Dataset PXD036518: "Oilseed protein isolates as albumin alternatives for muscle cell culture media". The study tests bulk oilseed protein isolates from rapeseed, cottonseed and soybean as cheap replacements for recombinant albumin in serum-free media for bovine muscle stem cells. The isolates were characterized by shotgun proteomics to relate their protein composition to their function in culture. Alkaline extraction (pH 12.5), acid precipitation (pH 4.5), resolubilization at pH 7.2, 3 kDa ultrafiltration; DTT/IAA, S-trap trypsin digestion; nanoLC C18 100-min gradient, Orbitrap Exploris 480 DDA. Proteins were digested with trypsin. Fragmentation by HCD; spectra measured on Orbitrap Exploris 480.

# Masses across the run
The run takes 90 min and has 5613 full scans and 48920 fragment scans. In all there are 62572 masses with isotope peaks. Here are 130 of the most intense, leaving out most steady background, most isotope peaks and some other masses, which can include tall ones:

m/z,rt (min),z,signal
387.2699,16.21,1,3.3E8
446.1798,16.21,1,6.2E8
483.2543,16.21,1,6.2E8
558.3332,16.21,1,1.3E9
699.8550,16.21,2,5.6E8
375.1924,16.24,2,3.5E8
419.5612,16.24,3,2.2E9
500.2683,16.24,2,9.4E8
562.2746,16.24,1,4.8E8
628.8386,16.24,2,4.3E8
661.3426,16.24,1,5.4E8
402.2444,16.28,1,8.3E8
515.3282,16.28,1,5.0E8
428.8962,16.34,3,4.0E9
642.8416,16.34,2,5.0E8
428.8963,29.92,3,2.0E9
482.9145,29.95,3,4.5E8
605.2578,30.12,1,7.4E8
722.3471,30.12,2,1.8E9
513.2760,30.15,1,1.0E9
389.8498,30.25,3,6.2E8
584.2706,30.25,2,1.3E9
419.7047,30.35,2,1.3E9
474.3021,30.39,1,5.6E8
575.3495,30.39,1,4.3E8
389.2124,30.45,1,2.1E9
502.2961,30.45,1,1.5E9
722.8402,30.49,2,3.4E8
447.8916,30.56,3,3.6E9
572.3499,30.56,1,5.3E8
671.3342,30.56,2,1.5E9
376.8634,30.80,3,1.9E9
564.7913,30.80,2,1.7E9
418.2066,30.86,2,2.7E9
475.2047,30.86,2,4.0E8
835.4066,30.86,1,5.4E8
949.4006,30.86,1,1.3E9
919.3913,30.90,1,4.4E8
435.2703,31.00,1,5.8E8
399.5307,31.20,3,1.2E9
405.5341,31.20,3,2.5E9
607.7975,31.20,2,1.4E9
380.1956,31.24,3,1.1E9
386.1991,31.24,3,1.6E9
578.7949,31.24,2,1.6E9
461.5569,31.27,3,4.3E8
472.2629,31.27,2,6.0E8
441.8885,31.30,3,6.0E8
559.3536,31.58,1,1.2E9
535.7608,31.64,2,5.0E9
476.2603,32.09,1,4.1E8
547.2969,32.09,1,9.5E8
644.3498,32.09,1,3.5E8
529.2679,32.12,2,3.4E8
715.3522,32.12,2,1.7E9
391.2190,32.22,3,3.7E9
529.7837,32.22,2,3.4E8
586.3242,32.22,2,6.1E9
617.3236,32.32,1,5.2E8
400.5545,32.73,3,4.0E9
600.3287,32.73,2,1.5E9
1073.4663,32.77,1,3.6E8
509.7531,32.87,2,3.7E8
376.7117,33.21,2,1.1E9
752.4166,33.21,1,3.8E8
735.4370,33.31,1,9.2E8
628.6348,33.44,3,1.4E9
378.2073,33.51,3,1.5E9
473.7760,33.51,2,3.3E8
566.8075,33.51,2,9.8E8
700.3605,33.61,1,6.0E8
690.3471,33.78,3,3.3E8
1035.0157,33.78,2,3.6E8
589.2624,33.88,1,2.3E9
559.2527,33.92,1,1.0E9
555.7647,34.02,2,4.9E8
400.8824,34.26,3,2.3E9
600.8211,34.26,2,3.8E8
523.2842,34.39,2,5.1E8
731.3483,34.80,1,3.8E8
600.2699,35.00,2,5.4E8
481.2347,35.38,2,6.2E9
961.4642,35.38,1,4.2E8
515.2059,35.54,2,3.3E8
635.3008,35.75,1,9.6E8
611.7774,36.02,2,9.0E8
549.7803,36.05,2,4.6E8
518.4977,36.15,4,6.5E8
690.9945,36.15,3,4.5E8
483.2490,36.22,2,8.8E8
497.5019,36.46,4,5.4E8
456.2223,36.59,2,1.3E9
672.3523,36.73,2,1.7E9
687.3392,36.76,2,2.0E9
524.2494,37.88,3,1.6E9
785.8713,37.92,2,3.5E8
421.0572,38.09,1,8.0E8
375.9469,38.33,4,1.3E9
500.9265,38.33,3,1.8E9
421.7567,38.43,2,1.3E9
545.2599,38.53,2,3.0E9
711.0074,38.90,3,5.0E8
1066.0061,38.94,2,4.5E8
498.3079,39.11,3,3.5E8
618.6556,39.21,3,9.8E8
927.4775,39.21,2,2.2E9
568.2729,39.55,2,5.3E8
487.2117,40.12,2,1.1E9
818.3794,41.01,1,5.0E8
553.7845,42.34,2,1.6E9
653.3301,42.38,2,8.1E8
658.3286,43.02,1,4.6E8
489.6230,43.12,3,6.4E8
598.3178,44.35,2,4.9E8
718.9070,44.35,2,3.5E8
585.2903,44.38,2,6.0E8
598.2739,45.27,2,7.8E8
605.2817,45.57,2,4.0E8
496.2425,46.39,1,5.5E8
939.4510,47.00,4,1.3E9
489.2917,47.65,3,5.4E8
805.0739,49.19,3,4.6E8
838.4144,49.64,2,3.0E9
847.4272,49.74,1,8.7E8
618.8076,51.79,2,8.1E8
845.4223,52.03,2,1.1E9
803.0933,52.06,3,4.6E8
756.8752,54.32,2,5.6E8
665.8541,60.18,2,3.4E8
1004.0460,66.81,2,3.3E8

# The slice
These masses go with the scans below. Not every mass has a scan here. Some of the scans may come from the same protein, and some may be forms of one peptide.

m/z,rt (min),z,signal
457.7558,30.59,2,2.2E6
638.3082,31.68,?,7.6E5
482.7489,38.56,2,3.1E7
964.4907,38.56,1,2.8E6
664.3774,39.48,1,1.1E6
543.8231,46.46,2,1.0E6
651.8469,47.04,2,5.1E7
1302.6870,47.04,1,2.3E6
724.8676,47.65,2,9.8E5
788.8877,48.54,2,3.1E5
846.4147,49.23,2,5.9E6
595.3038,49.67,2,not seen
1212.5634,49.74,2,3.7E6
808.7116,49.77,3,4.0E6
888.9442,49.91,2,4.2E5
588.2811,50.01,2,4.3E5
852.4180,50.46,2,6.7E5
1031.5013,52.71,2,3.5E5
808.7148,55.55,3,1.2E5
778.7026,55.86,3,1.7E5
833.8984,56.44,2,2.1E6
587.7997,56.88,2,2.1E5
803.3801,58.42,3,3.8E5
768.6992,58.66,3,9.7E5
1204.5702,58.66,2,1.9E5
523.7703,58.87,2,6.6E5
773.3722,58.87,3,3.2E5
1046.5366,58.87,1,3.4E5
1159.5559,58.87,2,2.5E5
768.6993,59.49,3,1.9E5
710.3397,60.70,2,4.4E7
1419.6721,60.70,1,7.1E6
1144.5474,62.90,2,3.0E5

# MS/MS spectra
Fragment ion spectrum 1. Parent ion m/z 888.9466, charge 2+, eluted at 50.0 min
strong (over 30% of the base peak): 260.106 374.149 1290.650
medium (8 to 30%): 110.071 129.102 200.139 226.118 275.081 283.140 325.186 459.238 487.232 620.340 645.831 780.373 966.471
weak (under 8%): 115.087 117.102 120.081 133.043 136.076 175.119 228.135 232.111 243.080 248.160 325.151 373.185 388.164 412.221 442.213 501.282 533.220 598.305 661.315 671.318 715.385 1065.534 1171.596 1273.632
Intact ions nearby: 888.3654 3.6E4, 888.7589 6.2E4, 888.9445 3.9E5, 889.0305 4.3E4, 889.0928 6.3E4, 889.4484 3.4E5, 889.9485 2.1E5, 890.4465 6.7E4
Matched peaks: y2 (248.160) | y5 (620.340) | y6 (780.373) | y8 (966.471) | y9 (1065.534) | y11 (1290.650) | y11^2 (645.831) | b2 (260.106) | b3 (374.149) | b4 (487.232) | y11-NH3 (1273.632) | a2 (232.111) | a4 (459.238) | internal NI-CO (200.139) | internal PQ (226.118) | internal NI (228.135) | internal C(+57.02)N (275.081) | internal NIP (325.186) | internal PFQ (373.185) | internal C(+57.02)NI (388.164) | internal PQVS (412.221) | internal PFQK (501.282) | internal C(+57.02)PFQ (533.220) | internal PQVSVC(+57.02) (671.318) | imm F (120.081) | imm C(cam) (133.043)
Top candidate: VC(+57.02)NIPQVSVC(+57.02)PFQKT (almost certain)
From: Napin (NAP1, P17333) (or a close relative)

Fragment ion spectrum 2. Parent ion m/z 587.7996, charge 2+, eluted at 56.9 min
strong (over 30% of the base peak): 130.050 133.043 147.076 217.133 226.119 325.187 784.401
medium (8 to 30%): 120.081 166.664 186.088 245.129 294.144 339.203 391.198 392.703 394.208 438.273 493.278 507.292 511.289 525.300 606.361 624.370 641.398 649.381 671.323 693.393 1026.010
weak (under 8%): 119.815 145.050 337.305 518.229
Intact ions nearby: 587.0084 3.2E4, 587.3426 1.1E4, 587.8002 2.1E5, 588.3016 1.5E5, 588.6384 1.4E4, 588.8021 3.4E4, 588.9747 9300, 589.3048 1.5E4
Matched peaks: y1 (147.076) | y2 (294.144) | y3 (391.198) | b3 (339.203) | b4 (438.273) | b5 (525.300) | b6 (624.370) | b7 (784.401) | y1-NH3 (130.050) | b5-H2O (507.292) | b6-H2O (606.361) | internal PF-CO (217.133) | internal PQ (226.119) | internal PF (245.129) | internal PQV (325.187) | internal PQVSV (511.289) | imm F (120.081) | imm C(cam) (133.043)
Top candidate: IPQVSVC(+57.02)PFQ (almost certain)
From: Napin (NAP1, P17333) (or a close relative)

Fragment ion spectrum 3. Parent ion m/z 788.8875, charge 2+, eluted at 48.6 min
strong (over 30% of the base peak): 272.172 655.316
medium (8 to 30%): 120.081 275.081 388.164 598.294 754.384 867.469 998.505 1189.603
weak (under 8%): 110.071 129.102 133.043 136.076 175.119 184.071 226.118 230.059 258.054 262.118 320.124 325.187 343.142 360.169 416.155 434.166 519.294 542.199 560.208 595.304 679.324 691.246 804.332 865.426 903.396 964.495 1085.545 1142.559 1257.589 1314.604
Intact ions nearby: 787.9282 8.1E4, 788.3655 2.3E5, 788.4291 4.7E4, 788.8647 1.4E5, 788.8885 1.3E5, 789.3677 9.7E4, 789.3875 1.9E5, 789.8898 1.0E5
Matched peaks: y4 (519.294) | y5 (679.324) | y7 (865.426) | y8 (964.495) | y10 (1189.603) | y10^2 (595.304) | b2 (275.081) | b3 (388.164) | y1-H2O (129.102) | b2-NH3 (258.054) | a1 (133.043) | a3 (360.169) | internal NIP (325.187) | imm F (120.081)
Top candidate: C(+57.02)NIPQVSVC(+57.02)PFQK (almost certain)
From: Napin (NAP1, P17333) (or a close relative)

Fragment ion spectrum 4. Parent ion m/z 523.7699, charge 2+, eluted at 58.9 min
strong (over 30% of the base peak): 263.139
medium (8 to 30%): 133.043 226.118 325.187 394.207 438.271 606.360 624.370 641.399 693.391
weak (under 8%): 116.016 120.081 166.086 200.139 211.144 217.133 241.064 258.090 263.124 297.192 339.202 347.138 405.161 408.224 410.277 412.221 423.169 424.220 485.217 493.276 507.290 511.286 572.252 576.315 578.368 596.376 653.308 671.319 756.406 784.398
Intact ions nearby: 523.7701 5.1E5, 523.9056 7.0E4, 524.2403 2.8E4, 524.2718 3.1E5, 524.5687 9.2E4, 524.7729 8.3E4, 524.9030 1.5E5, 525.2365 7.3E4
Compared with scan 2, this peptide measures about 128.06 Da lighter. Recurring here: that scan's b3, b4, b6 and b7. Shifted by that mass: that scan's y2 to 166.086 (y1 here), y3 to 263.139 (y2 here).
Matched peaks: y1 (166.086) | y2 (263.139) | y3 (423.169) | b2 (211.144) | b3 (339.202) | b4 (438.271) | b6 (624.370) | b7 (784.398) | y3-H2O (405.161) | b5-H2O (507.290) | b6-H2O (606.360) | a4 (410.277) | a6 (596.376) | a7 (756.406) | internal PQ (226.118) | internal C(+57.02)P (258.090) | internal PQV (325.187) | internal SVC(+57.02) (347.138) | internal PQVS (412.221) | internal PQVSV (511.286) | internal PQVSVC(+57.02) (671.319) | imm F (120.081) | imm C(cam) (133.043)
Top candidate: IPQVSVC(+57.02)PF (almost certain)
From: Napin (NAP1, P17333) (or a close relative)

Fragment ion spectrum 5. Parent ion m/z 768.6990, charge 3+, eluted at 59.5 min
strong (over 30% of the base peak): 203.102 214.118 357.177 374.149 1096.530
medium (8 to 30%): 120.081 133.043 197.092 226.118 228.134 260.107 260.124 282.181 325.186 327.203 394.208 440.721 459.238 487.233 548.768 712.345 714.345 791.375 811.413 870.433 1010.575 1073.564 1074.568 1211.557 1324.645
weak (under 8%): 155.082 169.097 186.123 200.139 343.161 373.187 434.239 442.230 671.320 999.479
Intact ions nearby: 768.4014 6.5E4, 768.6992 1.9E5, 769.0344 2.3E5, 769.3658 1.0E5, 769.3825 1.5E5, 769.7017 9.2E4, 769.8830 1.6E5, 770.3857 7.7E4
Matched peaks: y2 (203.102) | y3 (260.124) | y4 (357.177) | b2 (260.107) | b3 (374.149) | b4 (487.233) | b6 (712.345) | b7 (811.413) | a4 (459.238) | internal NIP (325.186) | internal PFQ (373.187) | internal PQVSVC(+57.02) (671.320) | internal PFQK(+42.01)TM(+15.99) (791.375) | imm F (120.081) | imm C(cam) (133.043)
Top candidate: VC(+57.02)NIPQVSVC(+57.02)PFQK(+42.01)TM(+15.99)PGPS (less likely)
From: Napin (NAP1, P17333) (or a close relative), if the peptide is right

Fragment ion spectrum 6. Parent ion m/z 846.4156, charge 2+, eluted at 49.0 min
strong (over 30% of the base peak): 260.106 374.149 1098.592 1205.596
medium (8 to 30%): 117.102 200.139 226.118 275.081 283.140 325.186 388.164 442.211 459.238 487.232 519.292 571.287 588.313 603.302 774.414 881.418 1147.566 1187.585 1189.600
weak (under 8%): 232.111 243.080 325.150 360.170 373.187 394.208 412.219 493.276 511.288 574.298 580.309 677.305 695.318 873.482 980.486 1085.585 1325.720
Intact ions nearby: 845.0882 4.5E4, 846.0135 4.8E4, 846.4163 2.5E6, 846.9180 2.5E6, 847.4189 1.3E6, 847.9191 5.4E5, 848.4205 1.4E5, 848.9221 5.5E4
Matched peaks: y5 (695.318) | y7 (881.418) | y8 (980.486) | y10 (1205.596) | y10^2 (603.302) | b2 (260.106) | b3 (374.149) | b4 (487.232) | y10-H2O (1187.585) | a2 (232.111) | a4 (459.238) | internal PQ (226.118) | internal C(+57.02)N (275.081) | internal NIP (325.186) | internal C(+57.02)NI (388.164) | internal PQVS (412.219) | internal PQVSV (511.288)
Top candidate: VC(+57.02)NIPQVSVC(+57.02)P(+15.99)FQK (less likely)
From: Napin (NAP1, P17333) (or a close relative), if the peptide is right

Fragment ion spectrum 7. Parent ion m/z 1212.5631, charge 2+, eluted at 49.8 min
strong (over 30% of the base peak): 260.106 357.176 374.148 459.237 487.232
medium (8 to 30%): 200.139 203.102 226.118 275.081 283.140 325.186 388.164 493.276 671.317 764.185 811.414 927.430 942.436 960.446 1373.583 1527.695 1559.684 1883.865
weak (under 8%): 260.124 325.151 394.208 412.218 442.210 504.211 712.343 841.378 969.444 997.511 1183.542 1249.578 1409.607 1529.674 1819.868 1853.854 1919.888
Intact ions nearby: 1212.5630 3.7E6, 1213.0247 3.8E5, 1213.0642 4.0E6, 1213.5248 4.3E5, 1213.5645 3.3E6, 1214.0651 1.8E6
Relative to scan 1, the neutral mass is about 647.23 Da heavier. Recurring here: that scan's b2, b3 and b4. Shifted by that mass, divided by the ion's charge: that scan's y11^2 to 969.444 (y16^2 here).
Matched peaks: y2 (203.102) | y3 (260.124) | y4 (357.176) | y5 (504.211) | y16^2 (969.444) | b2 (260.106) | b3 (374.148) | b4 (487.232) | b6 (712.343) | b7 (811.414) | b9 (997.511) | b14 (1819.868) | y10-H2O (1249.578) | y11-H2O (1409.607) | y16-H2O (1919.888) | y16-H2O^2 (960.446) | a4 (459.237) | internal PQ (226.118) | internal C(+57.02)N (275.081) | internal NIP (325.186) | internal C(+57.02)NI (388.164) | internal PQVS (412.218) | internal PQVSVC(+57.02) (671.317)
Top candidate: VC(+57.02)NIPQVSVC(+57.02)PFQK(+162.05)TM(+15.99)PGPS (highly likely)
From: Napin (NAP1, P17333) (or a close relative)

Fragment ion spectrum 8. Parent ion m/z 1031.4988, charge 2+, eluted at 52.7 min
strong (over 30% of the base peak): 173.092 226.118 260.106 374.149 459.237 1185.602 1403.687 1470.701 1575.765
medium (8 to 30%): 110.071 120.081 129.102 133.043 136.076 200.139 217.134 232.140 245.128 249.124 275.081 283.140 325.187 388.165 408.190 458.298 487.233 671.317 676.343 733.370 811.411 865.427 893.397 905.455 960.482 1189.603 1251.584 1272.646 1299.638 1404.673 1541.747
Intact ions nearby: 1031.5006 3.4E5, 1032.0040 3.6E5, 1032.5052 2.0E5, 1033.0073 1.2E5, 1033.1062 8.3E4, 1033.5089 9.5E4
Compared with scan 1, this peptide measures about 285.10 Da heavier. The peaks in common include scan 1's b2, b3 and b4. Shifted by that mass: that scan's y5 to 905.455 (y8 here), y8 to 1251.584 (y11 here), y11 to 1575.765 (y14 here).
Matched peaks: y2 (173.092) | y8 (905.455) | y11 (1251.584) | y14 (1575.765) | b2 (260.106) | b3 (374.149) | b4 (487.233) | b7 (811.411) | a4 (459.237) | internal NIP (325.187) | internal C(+57.02)NI (388.165) | internal PQVSVC(+57.02) (671.317) | internal PFQKTM (733.370) | imm F (120.081) | imm C(cam) (133.043)
Top candidate: VC(+57.02)NIPQVSVC(+57.02)PFQKTMPG (highly likely)
From: Napin (NAP1, P17333) (or a close relative)

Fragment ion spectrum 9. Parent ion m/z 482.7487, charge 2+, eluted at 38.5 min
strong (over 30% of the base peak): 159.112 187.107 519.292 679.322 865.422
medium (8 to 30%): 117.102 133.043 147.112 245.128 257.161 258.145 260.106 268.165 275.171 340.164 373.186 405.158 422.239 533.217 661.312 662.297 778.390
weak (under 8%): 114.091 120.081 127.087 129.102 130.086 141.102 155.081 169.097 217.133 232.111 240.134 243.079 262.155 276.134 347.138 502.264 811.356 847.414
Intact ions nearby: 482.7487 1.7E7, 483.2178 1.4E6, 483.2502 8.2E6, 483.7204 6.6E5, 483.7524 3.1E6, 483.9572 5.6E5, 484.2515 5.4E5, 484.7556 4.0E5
Relative to scan 3, the neutral mass is about 612.28 Da lighter. The peaks in common include scan 3's y4, y5 and y7.
Matched peaks: y1 (147.112) | y2 (275.171) | y3 (422.239) | y4 (519.292) | y5 (679.322) | y5^2 (340.164) | y6 (778.390) | y7 (865.422) | b2 (187.107) | y1-H2O (129.102) | y1-NH3 (130.086) | y2-H2O (257.161) | y2-NH3 (258.145) | y4-NH3 (502.264) | y5-NH3 (662.297) | y7-H2O (847.414) | b2-H2O (169.097) | b3-H2O (268.165) | a2 (159.112) | internal PF-CO (217.133) | internal VC(+57.02)-CO (232.111) | internal PF (245.128) | internal VC(+57.02) (260.106) | internal FQ (276.134) | internal SVC(+57.02) (347.138) | internal PFQ (373.186) | internal C(+57.02)PF (405.158) | internal C(+57.02)PFQ (533.217) | imm F (120.081) | imm C(cam) (133.043)
Top candidate: VSVC(+57.02)PFQK (almost certain)
From: Napin (NAP1, P17333) (or a close relative)

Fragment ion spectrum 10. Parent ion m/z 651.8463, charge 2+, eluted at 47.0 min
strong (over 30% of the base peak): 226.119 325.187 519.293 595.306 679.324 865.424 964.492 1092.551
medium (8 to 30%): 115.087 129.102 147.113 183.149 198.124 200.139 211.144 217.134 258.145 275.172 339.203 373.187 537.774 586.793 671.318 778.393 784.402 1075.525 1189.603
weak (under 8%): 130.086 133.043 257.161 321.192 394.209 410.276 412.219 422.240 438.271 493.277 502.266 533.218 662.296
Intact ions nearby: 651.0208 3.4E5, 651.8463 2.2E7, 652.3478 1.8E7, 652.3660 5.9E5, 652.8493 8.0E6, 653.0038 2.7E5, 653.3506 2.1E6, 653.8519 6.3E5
Against scan 2, this peptide measures about 128.09 Da heavier. Recurring here: scan 2's b3, b4 and b7. Moved by the same mass: scan 2's y1 to 275.172 (y2 here), y2 to 422.240 (y3 here), y3 to 519.293 (y4 here).
Matched peaks: y1 (147.113) | y2 (275.172) | y3 (422.240) | y4 (519.293) | y5 (679.324) | y6 (778.393) | y7 (865.424) | y8 (964.492) | y9 (1092.551) | y10 (1189.603) | y10^2 (595.306) | b2 (211.144) | b3 (339.203) | b4 (438.271) | b7 (784.402) | y1-H2O (129.102) | y1-NH3 (130.086) | y2-H2O (257.161) | y2-NH3 (258.145) | y4-NH3 (502.266) | y5-NH3 (662.296) | y9-NH3 (1075.525) | y9-H2O^2 (537.774) | y10-NH3^2 (586.793) | b3-H2O (321.192) | a2 (183.149) | a4 (410.276) | internal PQ-CO (198.124) | internal PQ (226.119) | internal PQV (325.187) | internal PFQ (373.187) | internal PQVS (412.219) | internal C(+57.02)PFQ (533.218) | internal PQVSVC(+57.02) (671.318) | imm C(cam) (133.043)
Top candidate: IPQVSVC(+57.02)PFQK (almost certain)
From: Napin (NAP1, P17333) (or a close relative)

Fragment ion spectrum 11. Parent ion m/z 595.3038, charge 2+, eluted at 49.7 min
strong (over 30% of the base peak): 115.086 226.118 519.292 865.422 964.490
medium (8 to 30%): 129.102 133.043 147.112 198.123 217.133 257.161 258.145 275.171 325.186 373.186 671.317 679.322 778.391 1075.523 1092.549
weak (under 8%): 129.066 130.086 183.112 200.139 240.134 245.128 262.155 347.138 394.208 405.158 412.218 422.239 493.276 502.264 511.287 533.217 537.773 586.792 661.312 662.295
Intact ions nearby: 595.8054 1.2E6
Relative to scan 10, this peptide measures about 113.09 Da lighter. Recurring here: that scan's y2, y3, y4, y5, y6, y7, y8 and y9. Shifted by that mass: scan 10's b3 to 226.118 (b2 here), b4 to 325.186 (b3 here), b7 to 671.317 (b6 here).
Matched peaks: y1 (147.112) | y2 (275.171) | y3 (422.239) | y4 (519.292) | y5 (679.322) | y6 (778.391) | y7 (865.422) | y8 (964.490) | y9 (1092.549) | b2 (226.118) | b3 (325.186) | b4 (412.218) | b5 (511.287) | b6 (671.317) | y1-H2O (129.102) | y1-NH3 (130.086) | y2-H2O (257.161) | y2-NH3 (258.145) | y4-NH3 (502.264) | y5-NH3 (662.295) | y9-NH3 (1075.523) | y9-H2O^2 (537.773) | b4-H2O (394.208) | b5-H2O (493.276) | a2 (198.123) | prec-NH3^2 (586.792) | internal PF-CO (217.133) | internal PF (245.128) | internal SVC(+57.02) (347.138) | internal PFQ (373.186) | internal C(+57.02)PF (405.158) | internal C(+57.02)PFQ (533.217) | imm C(cam) (133.043)
Top candidate: PQVSVC(+57.02)PFQK (almost certain)
From: Napin (NAP1, P17333) (or a close relative)

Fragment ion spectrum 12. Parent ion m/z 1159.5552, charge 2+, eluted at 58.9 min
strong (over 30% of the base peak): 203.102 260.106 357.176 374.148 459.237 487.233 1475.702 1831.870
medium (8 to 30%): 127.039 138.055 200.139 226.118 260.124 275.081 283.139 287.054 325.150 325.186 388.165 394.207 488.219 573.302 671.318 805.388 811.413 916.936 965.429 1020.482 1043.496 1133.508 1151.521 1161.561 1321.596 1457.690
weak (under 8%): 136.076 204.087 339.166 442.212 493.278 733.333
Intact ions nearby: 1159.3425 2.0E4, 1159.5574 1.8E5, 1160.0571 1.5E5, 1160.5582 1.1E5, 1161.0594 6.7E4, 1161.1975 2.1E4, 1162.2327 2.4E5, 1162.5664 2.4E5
Against scan 8, this peptide measures about 256.11 Da heavier. The peaks in common include scan 8's b2, b3, b4 and b7. Shifted by that mass: that scan's y8 to 1161.561 (y10 here), y14 to 1831.870 (y16 here).
Matched peaks: y2 (203.102) | y3 (260.124) | y4 (357.176) | y5 (488.219) | y10 (1161.561) | y11 (1321.596) | y16 (1831.870) | b2 (260.106) | b3 (374.148) | b4 (487.233) | b7 (811.413) | y4-H2O (339.166) | a4 (459.237) | internal PQ (226.118) | internal C(+57.02)N (275.081) | internal NIP (325.186) | internal C(+57.02)NI (388.165) | internal PFQK(+72.02) (573.302) | internal PQVSVC(+57.02) (671.318) | internal PFQK(+72.02)TM (805.388)
Top candidate: VC(+57.02)NIPQVSVC(+57.02)PFQK(+72.02)TMPGPS (more likely than not)
From: Napin (NAP1, P17333) (or a close relative), if the peptide is right

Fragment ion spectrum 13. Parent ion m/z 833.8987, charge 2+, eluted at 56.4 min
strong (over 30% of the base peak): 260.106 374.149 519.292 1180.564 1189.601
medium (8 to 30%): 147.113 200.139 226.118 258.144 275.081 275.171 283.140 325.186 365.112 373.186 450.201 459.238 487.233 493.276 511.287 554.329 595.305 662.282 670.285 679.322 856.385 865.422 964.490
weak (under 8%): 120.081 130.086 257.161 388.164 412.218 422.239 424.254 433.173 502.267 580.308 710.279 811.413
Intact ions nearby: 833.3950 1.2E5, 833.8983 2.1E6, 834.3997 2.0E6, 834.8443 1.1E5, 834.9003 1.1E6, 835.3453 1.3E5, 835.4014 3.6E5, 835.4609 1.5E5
Against scan 1, this peptide measures about 110.10 Da lighter. Recurring here: scan 1's b2, b3 and b4. Moved by the same mass: scan 1's y6 to 670.285 (y5 here), y8 to 856.385 (y7 here), y11 to 1180.564 (y10 here).
Matched peaks: y1 (147.113) | y2 (275.171) | y3 (422.239) | y4 (519.292) | y5 (670.285) | y7 (856.385) | y10 (1180.564) | b2 (260.106) | b3 (374.149) | b4 (487.233) | b7 (811.413) | y1-NH3 (130.086) | y2-H2O (257.161) | y2-NH3 (258.144) | y4-NH3 (502.267) | a4 (459.238) | internal PQ (226.118) | internal C(+57.02)N (275.081) | internal NIP (325.186) | internal PFQ (373.186) | internal C(+57.02)NI (388.164) | internal PQVS (412.218) | internal PQVSV (511.287) | internal PQVSVC(+47.98) (662.282) | imm F (120.081)
Top candidate: VC(+57.02)NIPQVSVC(+47.98)PFQK (highly likely)
From: Napin (NAP1, P17333) (or a close relative)

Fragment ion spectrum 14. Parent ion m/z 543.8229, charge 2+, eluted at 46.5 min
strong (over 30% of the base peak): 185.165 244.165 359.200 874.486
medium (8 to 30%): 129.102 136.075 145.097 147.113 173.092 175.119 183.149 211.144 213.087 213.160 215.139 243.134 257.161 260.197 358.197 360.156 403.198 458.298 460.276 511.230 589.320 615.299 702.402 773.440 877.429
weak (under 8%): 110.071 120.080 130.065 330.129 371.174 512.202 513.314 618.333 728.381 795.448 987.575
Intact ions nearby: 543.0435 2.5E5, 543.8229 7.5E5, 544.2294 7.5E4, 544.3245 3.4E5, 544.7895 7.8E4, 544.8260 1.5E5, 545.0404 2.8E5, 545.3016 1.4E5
Matched peaks: y1 (147.113) | y2 (260.197) | y4 (460.276) | y5 (589.320) | y6 (702.402) | y7 (773.440) | y8 (874.486) | y9 (987.575) | b2 (213.160) | y1-H2O (129.102) | a2 (185.165) | internal TA-CO (145.097) | internal TA (173.092) | internal IT (215.139) | internal IE (243.134) | internal EAE (330.129)
Top candidate: VITAIEAELK (almost certain)
From: hypothetical protein (BnaA08g29200D, A0A078IW16)

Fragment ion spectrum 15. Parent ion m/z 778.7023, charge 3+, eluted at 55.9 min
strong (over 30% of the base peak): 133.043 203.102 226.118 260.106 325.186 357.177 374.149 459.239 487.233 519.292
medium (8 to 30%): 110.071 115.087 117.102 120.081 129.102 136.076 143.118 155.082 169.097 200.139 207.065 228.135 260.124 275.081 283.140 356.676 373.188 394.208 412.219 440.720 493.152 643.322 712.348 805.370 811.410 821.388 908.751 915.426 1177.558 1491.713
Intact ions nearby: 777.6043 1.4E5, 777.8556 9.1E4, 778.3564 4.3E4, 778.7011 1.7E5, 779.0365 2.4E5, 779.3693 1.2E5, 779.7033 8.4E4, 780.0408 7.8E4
Compared with scan 7, this peptide measures about 90.03 Da lighter. Shared peaks include scan 7's b2, b3, b4, b6, b7, y2, y3 and y4.
Matched peaks: y2 (203.102) | y3 (260.124) | y4 (357.177) | y7 (805.370) | y10 (1177.558) | b2 (260.106) | b3 (374.149) | b4 (487.233) | b6 (712.348) | b7 (811.410) | y8-H2O (915.426) | a4 (459.239) | internal PG (155.082) | internal NI-CO (200.139) | internal PQ (226.118) | internal NI (228.135) | internal C(+57.02)N (275.081) | internal NIP (325.186) | internal PFQ (373.188) | internal PQVS (412.219) | internal PFQK(+72.02)TM(+15.99) (821.388) | imm F (120.081) | imm C(cam) (133.043)
Top candidate: VC(+57.02)NIPQVSVC(+57.02)PFQK(+72.02)TM(+15.99)PGPS (about even)
From: Napin (NAP1, P17333) (or a close relative), if the peptide is right

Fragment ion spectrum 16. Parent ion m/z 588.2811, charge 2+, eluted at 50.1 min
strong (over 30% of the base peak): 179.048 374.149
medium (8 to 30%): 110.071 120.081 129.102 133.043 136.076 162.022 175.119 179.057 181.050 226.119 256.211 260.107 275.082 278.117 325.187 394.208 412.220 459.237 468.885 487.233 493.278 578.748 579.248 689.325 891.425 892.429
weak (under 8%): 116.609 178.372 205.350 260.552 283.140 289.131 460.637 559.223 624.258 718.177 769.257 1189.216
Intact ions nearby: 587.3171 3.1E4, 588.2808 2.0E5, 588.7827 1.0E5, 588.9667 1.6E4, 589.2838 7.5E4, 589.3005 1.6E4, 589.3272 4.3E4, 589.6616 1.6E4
Relative to scan 1, this peptide measures about 601.33 Da lighter. Recurring here: that scan's b2, b3 and b4. Moved by the same mass: that scan's y6 to 179.048 (y1 here), y11 to 689.325 (y6 here).
Matched peaks: y1 (179.048) | y2 (278.117) | y6 (689.325) | b2 (260.107) | b3 (374.149) | b4 (487.233) | a4 (459.237) | internal NIP (325.187) | internal PQVS (412.220) | imm C(cam) (133.043)
Top candidate: VC(+57.02)NIPQVSVC(+57.02) (almost certain)
From: Napin (NAP1, P17333) (or a close relative)

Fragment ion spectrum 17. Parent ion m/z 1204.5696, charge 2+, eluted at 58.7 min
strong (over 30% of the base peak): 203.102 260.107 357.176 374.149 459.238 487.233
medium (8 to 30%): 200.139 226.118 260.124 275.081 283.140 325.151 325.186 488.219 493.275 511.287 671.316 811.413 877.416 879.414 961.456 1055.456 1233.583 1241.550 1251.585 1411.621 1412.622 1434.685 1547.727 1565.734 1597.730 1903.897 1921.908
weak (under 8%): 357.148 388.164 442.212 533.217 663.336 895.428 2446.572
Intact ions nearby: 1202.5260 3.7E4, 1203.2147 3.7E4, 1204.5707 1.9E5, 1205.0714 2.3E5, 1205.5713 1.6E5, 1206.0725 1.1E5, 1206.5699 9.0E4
Matched peaks: nothing assigned
Top candidate: unidentified

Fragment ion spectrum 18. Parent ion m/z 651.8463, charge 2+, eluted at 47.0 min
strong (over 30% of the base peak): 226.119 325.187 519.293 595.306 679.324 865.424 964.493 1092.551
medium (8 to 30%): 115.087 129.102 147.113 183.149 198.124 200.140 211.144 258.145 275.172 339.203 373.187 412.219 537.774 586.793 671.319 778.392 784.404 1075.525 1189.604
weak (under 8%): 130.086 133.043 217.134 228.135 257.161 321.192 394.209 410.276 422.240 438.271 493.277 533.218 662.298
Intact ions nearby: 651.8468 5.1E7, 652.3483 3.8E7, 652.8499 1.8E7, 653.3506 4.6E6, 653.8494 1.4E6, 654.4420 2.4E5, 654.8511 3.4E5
Same precursor as scan 10 and at about the same time. The peaks in common include that scan's y4, y5, y6, y7, y8, y9, y10 and y10^2.
Matched peaks: y1 (147.113) | y2 (275.172) | y3 (422.240) | y4 (519.293) | y5 (679.324) | y6 (778.392) | y7 (865.424) | y8 (964.493) | y9 (1092.551) | y10 (1189.604) | y10^2 (595.306) | b2 (211.144) | b3 (339.203) | b4 (438.271) | b7 (784.404) | y1-H2O (129.102) | y1-NH3 (130.086) | y2-H2O (257.161) | y2-NH3 (258.145) | y5-NH3 (662.298) | y9-NH3 (1075.525) | y9-H2O^2 (537.774) | y10-NH3^2 (586.793) | b3-H2O (321.192) | a2 (183.149) | a4 (410.276) | internal PQ-CO (198.124) | internal QV-CO (200.140) | internal PQ (226.119) | internal QV (228.135) | internal PQV (325.187) | internal PFQ (373.187) | internal PQVS (412.219) | internal C(+57.02)PFQ (533.218) | internal PQVSVC(+57.02) (671.319) | imm C(cam) (133.043)
Top candidate: IPQVSVC(+57.02)PFQK (almost certain)
From: Napin (NAP1, P17333) (or a close relative)

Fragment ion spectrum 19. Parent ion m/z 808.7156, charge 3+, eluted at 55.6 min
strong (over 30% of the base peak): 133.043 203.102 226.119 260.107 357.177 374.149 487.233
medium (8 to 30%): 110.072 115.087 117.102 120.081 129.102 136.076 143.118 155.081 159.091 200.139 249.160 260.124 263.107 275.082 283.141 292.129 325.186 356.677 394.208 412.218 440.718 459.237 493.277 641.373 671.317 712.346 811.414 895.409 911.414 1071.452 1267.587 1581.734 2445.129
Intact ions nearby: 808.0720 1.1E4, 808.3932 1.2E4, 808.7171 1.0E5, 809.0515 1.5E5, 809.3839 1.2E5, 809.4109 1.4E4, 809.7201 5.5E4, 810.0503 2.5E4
Same neutral mass as scan 7, at another charge, but 6 min later. Recurring here: scan 7's b2, b3, b4, b6, b7, y2, y3 and y4.
Matched peaks: y2 (203.102) | y3 (260.124) | y4 (357.177) | y7 (895.409) | y10 (1267.587) | b2 (260.107) | b3 (374.149) | b4 (487.233) | b6 (712.346) | b7 (811.414) | a4 (459.237) | internal PG (155.081) | internal PQ (226.119) | internal C(+57.02)N (275.082) | internal NIP (325.186) | internal PQVS (412.218) | internal PQVSVC(+57.02) (671.317) | internal PFQK(+162.05)TM(+15.99) (911.414) | imm F (120.081) | imm C(cam) (133.043)
Top candidate: VC(+57.02)NIPQVSVC(+57.02)PFQK(+162.05)TM(+15.99)PGPS (more likely than not)
From: Napin (NAP1, P17333) (or a close relative), if the peptide is right

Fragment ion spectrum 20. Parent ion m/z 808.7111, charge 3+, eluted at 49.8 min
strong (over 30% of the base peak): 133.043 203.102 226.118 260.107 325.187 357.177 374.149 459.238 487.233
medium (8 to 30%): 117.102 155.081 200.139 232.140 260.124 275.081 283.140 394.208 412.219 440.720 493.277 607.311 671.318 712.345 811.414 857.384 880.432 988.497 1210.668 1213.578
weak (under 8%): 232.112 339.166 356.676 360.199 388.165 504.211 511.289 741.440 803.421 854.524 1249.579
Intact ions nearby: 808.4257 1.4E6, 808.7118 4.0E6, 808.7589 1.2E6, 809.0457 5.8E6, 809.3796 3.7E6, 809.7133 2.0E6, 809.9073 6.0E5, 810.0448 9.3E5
Matched peaks: y2 (203.102) | y3 (260.124) | y4 (357.177) | y5 (504.211) | b2 (260.107) | b3 (374.149) | b4 (487.233) | b6 (712.345) | b7 (811.414) | y4-H2O (339.166) | y10-H2O (1249.579) | b8-H2O (880.432) | a2 (232.112) | a4 (459.238) | internal PG (155.081) | internal PQ (226.118) | internal C(+57.02)N (275.081) | internal NIP (325.187) | internal C(+57.02)NI (388.165) | internal PQVS (412.219) | internal PQVSV (511.289) | internal PQVSVC(+57.02) (671.318) | imm C(cam) (133.043)
Top candidate: VC(+57.02)NIPQVSVC(+57.02)PFQK(+162.05)TM(+15.99)PGPS (about even)
From: Napin (NAP1, P17333) (or a close relative), if the peptide is right

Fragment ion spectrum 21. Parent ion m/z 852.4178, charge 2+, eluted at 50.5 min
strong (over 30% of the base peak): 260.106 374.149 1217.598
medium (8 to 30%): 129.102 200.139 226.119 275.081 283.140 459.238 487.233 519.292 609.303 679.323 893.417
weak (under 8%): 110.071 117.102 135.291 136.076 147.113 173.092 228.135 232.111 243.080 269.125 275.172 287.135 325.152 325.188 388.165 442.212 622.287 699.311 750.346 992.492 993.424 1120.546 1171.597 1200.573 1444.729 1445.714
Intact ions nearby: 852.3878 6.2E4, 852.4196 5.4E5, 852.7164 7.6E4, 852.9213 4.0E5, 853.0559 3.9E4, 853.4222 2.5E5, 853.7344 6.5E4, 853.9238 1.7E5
Against scan 13, the neutral mass is about 37.04 Da heavier. The peaks in common include scan 13's b2, b3, b4, y1, y2 and y4. Moved by the same mass: that scan's y7 to 893.417, y10 to 1217.598.
Matched peaks: y1 (147.113) | y2 (275.172) | y4 (519.292) | y5 (679.323) | y7 (893.417) | y8 (992.492) | y9 (1120.546) | y10 (1217.598) | y10^2 (609.303) | y12 (1444.729) | b2 (260.106) | b3 (374.149) | b4 (487.233) | y1-H2O (129.102) | y10-NH3 (1200.573) | a2 (232.111) | a4 (459.238) | internal NI-CO (200.139) | internal PQ (226.119) | internal NI (228.135) | internal C(+57.02)N (275.081) | internal NIP (325.188) | internal C(+57.02)NI (388.165) | internal PQVS(+27.99)VC(+57.02) (699.311)
Top candidate: VC(+57.02)NIPQVS(+27.99)VC(+57.02)PFQK (highly likely)
From: Napin (NAP1, P17333) (or a close relative)

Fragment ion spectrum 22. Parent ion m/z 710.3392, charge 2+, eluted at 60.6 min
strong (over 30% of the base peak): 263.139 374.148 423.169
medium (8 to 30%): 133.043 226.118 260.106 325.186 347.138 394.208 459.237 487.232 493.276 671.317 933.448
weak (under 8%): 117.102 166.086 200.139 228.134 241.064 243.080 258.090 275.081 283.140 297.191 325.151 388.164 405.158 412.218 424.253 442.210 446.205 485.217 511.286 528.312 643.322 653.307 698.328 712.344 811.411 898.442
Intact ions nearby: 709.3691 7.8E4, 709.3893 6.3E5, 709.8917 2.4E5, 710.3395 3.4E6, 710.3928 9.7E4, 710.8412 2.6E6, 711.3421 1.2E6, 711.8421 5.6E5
Compared with scan 16, this peptide measures about 244.12 Da heavier. Shared peaks include that scan's b2, b3 and b4. Moved by the same mass: scan 16's y1 to 423.169 (y3 here), y6 to 933.448 (y8 here).
Matched peaks: y1 (166.086) | y2 (263.139) | y3 (423.169) | y8 (933.448) | b2 (260.106) | b3 (374.148) | b4 (487.232) | b6 (712.344) | b7 (811.411) | b8 (898.442) | y3-H2O (405.158) | a4 (459.237) | internal NI-CO (200.139) | internal PQ (226.118) | internal NI (228.134) | internal C(+57.02)P (258.090) | internal C(+57.02)N (275.081) | internal NIP (325.186) | internal SVC(+57.02) (347.138) | internal C(+57.02)NI (388.164) | internal PQVS (412.218) | internal VSVC(+57.02) (446.205) | internal C(+57.02)NIP (485.217) | internal PQVSV (511.286) | internal PQVSVC(+57.02) (671.317) | imm C(cam) (133.043)
Top candidate: VC(+57.02)NIPQVSVC(+57.02)PF (almost certain)
From: Napin (NAP1, P17333) (or a close relative)

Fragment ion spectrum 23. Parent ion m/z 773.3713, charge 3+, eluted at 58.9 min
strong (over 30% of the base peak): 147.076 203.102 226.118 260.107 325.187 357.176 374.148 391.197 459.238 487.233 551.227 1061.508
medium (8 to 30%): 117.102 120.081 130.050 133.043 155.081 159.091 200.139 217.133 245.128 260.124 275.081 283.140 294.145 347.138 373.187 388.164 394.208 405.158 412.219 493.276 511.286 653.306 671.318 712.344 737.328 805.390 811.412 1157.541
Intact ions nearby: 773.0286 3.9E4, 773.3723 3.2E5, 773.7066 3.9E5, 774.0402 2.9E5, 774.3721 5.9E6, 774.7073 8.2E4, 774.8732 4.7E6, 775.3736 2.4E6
Matched peaks: y2 (203.102) | y3 (260.124) | y4 (357.176) | b2 (260.107) | b3 (374.148) | b4 (487.233) | b6 (712.344) | b7 (811.412) | b10 (1157.541) | a4 (459.238) | internal NIP (325.187) | internal SVC(+57.02) (347.138) | internal PFQ (373.187) | internal C(+57.02)NI (388.164) | internal C(+57.02)PF (405.158) | internal PQVS (412.219) | internal PQVSV (511.286) | internal PQVSVC(+57.02) (671.318) | internal PFQK(+72.02)TM (805.390) | imm F (120.081) | imm C(cam) (133.043)
Top candidate: VC(+57.02)NIPQVSVC(+57.02)PFQK(+72.02)TMPGPS (less likely)
From: Napin (NAP1, P17333) (or a close relative), if the peptide is right

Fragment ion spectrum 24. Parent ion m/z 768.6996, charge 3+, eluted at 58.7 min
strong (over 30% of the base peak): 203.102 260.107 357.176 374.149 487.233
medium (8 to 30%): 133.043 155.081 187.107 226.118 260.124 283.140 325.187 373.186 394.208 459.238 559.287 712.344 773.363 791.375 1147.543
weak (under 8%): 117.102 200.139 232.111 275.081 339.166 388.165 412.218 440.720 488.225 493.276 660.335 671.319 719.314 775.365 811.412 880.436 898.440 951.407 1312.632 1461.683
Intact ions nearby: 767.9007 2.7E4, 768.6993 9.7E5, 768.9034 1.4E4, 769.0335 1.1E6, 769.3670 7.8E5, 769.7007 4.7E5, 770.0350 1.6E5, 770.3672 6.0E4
Relative to scan 8, this peptide measures about 242.09 Da heavier. Recurring here: scan 8's b2, b3, b4 and b7. Shifted by that mass: that scan's y8 to 1147.543 (y10 here).
Matched peaks: y2 (203.102) | y3 (260.124) | y4 (357.176) | y7 (775.365) | y10 (1147.543) | b2 (260.107) | b3 (374.149) | b4 (487.233) | b6 (712.344) | b7 (811.412) | b8 (898.440) | y4-H2O (339.166) | b8-H2O (880.436) | a2 (232.111) | a4 (459.238) | internal PG (155.081) | internal VS (187.107) | internal PQ (226.118) | internal C(+57.02)N (275.081) | internal NIP (325.187) | internal PFQ (373.186) | internal C(+57.02)NI (388.165) | internal PQVS (412.218) | internal PFQK(+58.01) (559.287) | internal PFQK(+58.01)T (660.335) | internal PQVSVC(+57.02) (671.319) | internal PFQK(+58.01)TM (791.375) | imm C(cam) (133.043)
Top candidate: VC(+57.02)NIPQVSVC(+57.02)PFQK(+58.01)TMPGPS (more likely than not)
From: Napin (NAP1, P17333) (or a close relative), if the peptide is right

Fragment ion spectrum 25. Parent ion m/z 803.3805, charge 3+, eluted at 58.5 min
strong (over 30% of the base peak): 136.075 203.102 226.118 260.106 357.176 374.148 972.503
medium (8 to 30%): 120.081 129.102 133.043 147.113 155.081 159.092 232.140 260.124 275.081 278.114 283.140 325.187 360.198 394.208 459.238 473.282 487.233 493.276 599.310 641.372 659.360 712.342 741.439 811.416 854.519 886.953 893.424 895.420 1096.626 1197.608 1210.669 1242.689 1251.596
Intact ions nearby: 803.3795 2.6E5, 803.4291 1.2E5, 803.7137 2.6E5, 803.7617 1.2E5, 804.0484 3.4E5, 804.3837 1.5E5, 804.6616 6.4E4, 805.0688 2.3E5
Matched peaks: y2 (203.102) | y3 (260.124) | y4 (357.176) | y10 (1251.596) | b2 (260.106) | b3 (374.148) | b4 (487.233) | b6 (712.342) | b7 (811.416) | a4 (459.238) | internal PG (155.081) | internal PQ (226.118) | internal C(+57.02)N (275.081) | internal NIP (325.187) | internal PFQK(+162.05)TM (895.420) | imm F (120.081) | imm C(cam) (133.043)
Top candidate: VC(+57.02)NIPQVSVC(+57.02)PFQK(+162.05)TMPGPS (less likely)
From: Napin (NAP1, P17333) (or a close relative), if the peptide is right

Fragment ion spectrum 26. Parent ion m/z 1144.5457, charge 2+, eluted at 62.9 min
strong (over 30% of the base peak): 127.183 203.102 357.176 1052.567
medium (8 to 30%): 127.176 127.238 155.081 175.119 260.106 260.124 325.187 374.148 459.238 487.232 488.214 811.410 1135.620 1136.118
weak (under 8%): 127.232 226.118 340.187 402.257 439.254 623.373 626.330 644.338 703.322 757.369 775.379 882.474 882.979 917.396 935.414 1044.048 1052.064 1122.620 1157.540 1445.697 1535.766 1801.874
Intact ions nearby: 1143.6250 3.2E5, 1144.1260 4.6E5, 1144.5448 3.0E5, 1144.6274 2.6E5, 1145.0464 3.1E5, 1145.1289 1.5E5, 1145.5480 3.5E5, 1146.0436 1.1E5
Matched peaks: y2 (203.102) | y3 (260.124) | y4 (357.176) | y5 (488.214) | b2 (260.106) | b3 (374.148) | b4 (487.232) | b7 (811.410) | b10 (1157.540) | a4 (459.238) | internal PG (155.081) | internal PQ (226.118) | internal NIP (325.187) | internal PFQK(+42.01)T (644.338) | internal PFQK(+42.01)TM (775.379)
Top candidate: VC(+57.02)NIPQVSVC(+57.02)PFQK(+42.01)TMPGPS (about even)
From: Napin (NAP1, P17333) (or a close relative), if the peptide is right

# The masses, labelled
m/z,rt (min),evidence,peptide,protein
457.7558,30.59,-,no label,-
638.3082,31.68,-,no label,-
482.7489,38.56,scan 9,VSVC(+57.02)PFQK,NAP1 (or a close relative)
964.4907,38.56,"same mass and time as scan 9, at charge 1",VSVC(+57.02)PFQK,NAP1 (or a close relative)
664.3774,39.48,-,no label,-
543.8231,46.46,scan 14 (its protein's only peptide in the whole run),VITAIEAELK,hypothetical protein (A0A078IW16) (rests on one peptide)
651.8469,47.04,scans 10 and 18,IPQVSVC(+57.02)PFQK,NAP1 (or a close relative)
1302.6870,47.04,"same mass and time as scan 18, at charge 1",IPQVSVC(+57.02)PFQK,NAP1 (or a close relative)
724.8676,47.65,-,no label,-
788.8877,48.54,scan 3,C(+57.02)NIPQVSVC(+57.02)PFQK,NAP1 (or a close relative)
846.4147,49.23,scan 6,VC(+57.02)NIPQVSVC(+57.02)P(+15.99)FQK (only a guess),"NAP1 (or a close relative), if the peptide is right"
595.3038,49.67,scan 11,PQVSVC(+57.02)PFQK,NAP1 (or a close relative)
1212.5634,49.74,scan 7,VC(+57.02)NIPQVSVC(+57.02)PFQK(+162.05)TM(+15.99)PGPS,NAP1 (or a close relative)
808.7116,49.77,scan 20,VC(+57.02)NIPQVSVC(+57.02)PFQK(+162.05)TM(+15.99)PGPS (only a guess),"NAP1 (or a close relative), if the peptide is right"
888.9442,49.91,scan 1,VC(+57.02)NIPQVSVC(+57.02)PFQKT,NAP1 (or a close relative)
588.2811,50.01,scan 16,VC(+57.02)NIPQVSVC(+57.02),NAP1 (or a close relative)
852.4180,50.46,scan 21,VC(+57.02)NIPQVS(+27.99)VC(+57.02)PFQK,NAP1 (or a close relative)
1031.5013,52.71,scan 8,VC(+57.02)NIPQVSVC(+57.02)PFQKTMPG,NAP1 (or a close relative)
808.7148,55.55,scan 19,VC(+57.02)NIPQVSVC(+57.02)PFQK(+162.05)TM(+15.99)PGPS (uncertain),"NAP1 (or a close relative), if the peptide is right"
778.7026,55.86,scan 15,VC(+57.02)NIPQVSVC(+57.02)PFQK(+72.02)TM(+15.99)PGPS (uncertain),"NAP1 (or a close relative), if the peptide is right"
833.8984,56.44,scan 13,VC(+57.02)NIPQVSVC(+47.98)PFQK,NAP1 (or a close relative)
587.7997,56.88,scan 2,IPQVSVC(+57.02)PFQ,NAP1 (or a close relative)
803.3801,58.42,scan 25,VC(+57.02)NIPQVSVC(+57.02)PFQK(+162.05)TMPGPS (only a guess),"NAP1 (or a close relative), if the peptide is right"
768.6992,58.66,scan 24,VC(+57.02)NIPQVSVC(+57.02)PFQK(+58.01)TMPGPS (uncertain),"NAP1 (or a close relative), if the peptide is right"
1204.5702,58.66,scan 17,no label,-
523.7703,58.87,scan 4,IPQVSVC(+57.02)PF,NAP1 (or a close relative)
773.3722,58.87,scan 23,VC(+57.02)NIPQVSVC(+57.02)PFQK(+72.02)TMPGPS (only a guess),"NAP1 (or a close relative), if the peptide is right"
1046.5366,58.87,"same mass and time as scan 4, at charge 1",IPQVSVC(+57.02)PF,NAP1 (or a close relative)
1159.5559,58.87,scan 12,VC(+57.02)NIPQVSVC(+57.02)PFQK(+72.02)TMPGPS (uncertain),"NAP1 (or a close relative), if the peptide is right"
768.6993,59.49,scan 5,VC(+57.02)NIPQVSVC(+57.02)PFQK(+42.01)TM(+15.99)PGPS (only a guess),"NAP1 (or a close relative), if the peptide is right"
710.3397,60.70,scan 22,VC(+57.02)NIPQVSVC(+57.02)PF,NAP1 (or a close relative)
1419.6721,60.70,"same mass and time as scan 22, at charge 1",VC(+57.02)NIPQVSVC(+57.02)PF,NAP1 (or a close relative)
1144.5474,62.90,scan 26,VC(+57.02)NIPQVSVC(+57.02)PFQK(+42.01)TMPGPS (only a guess),"NAP1 (or a close relative), if the peptide is right"

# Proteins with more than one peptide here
- Scans 1, 2, 3, 4, 7, 8, 9, 10, 11, 13, 16, 18, 21 and 22: 12 peptides of Napin (NAP1, P17333). These scans cover residues 160-179 of its 180 residues. Each could also come from a close relative. Scans 5, 6, 12, 15, 19, 20, 23, 24, 25 and 26 may belong here too.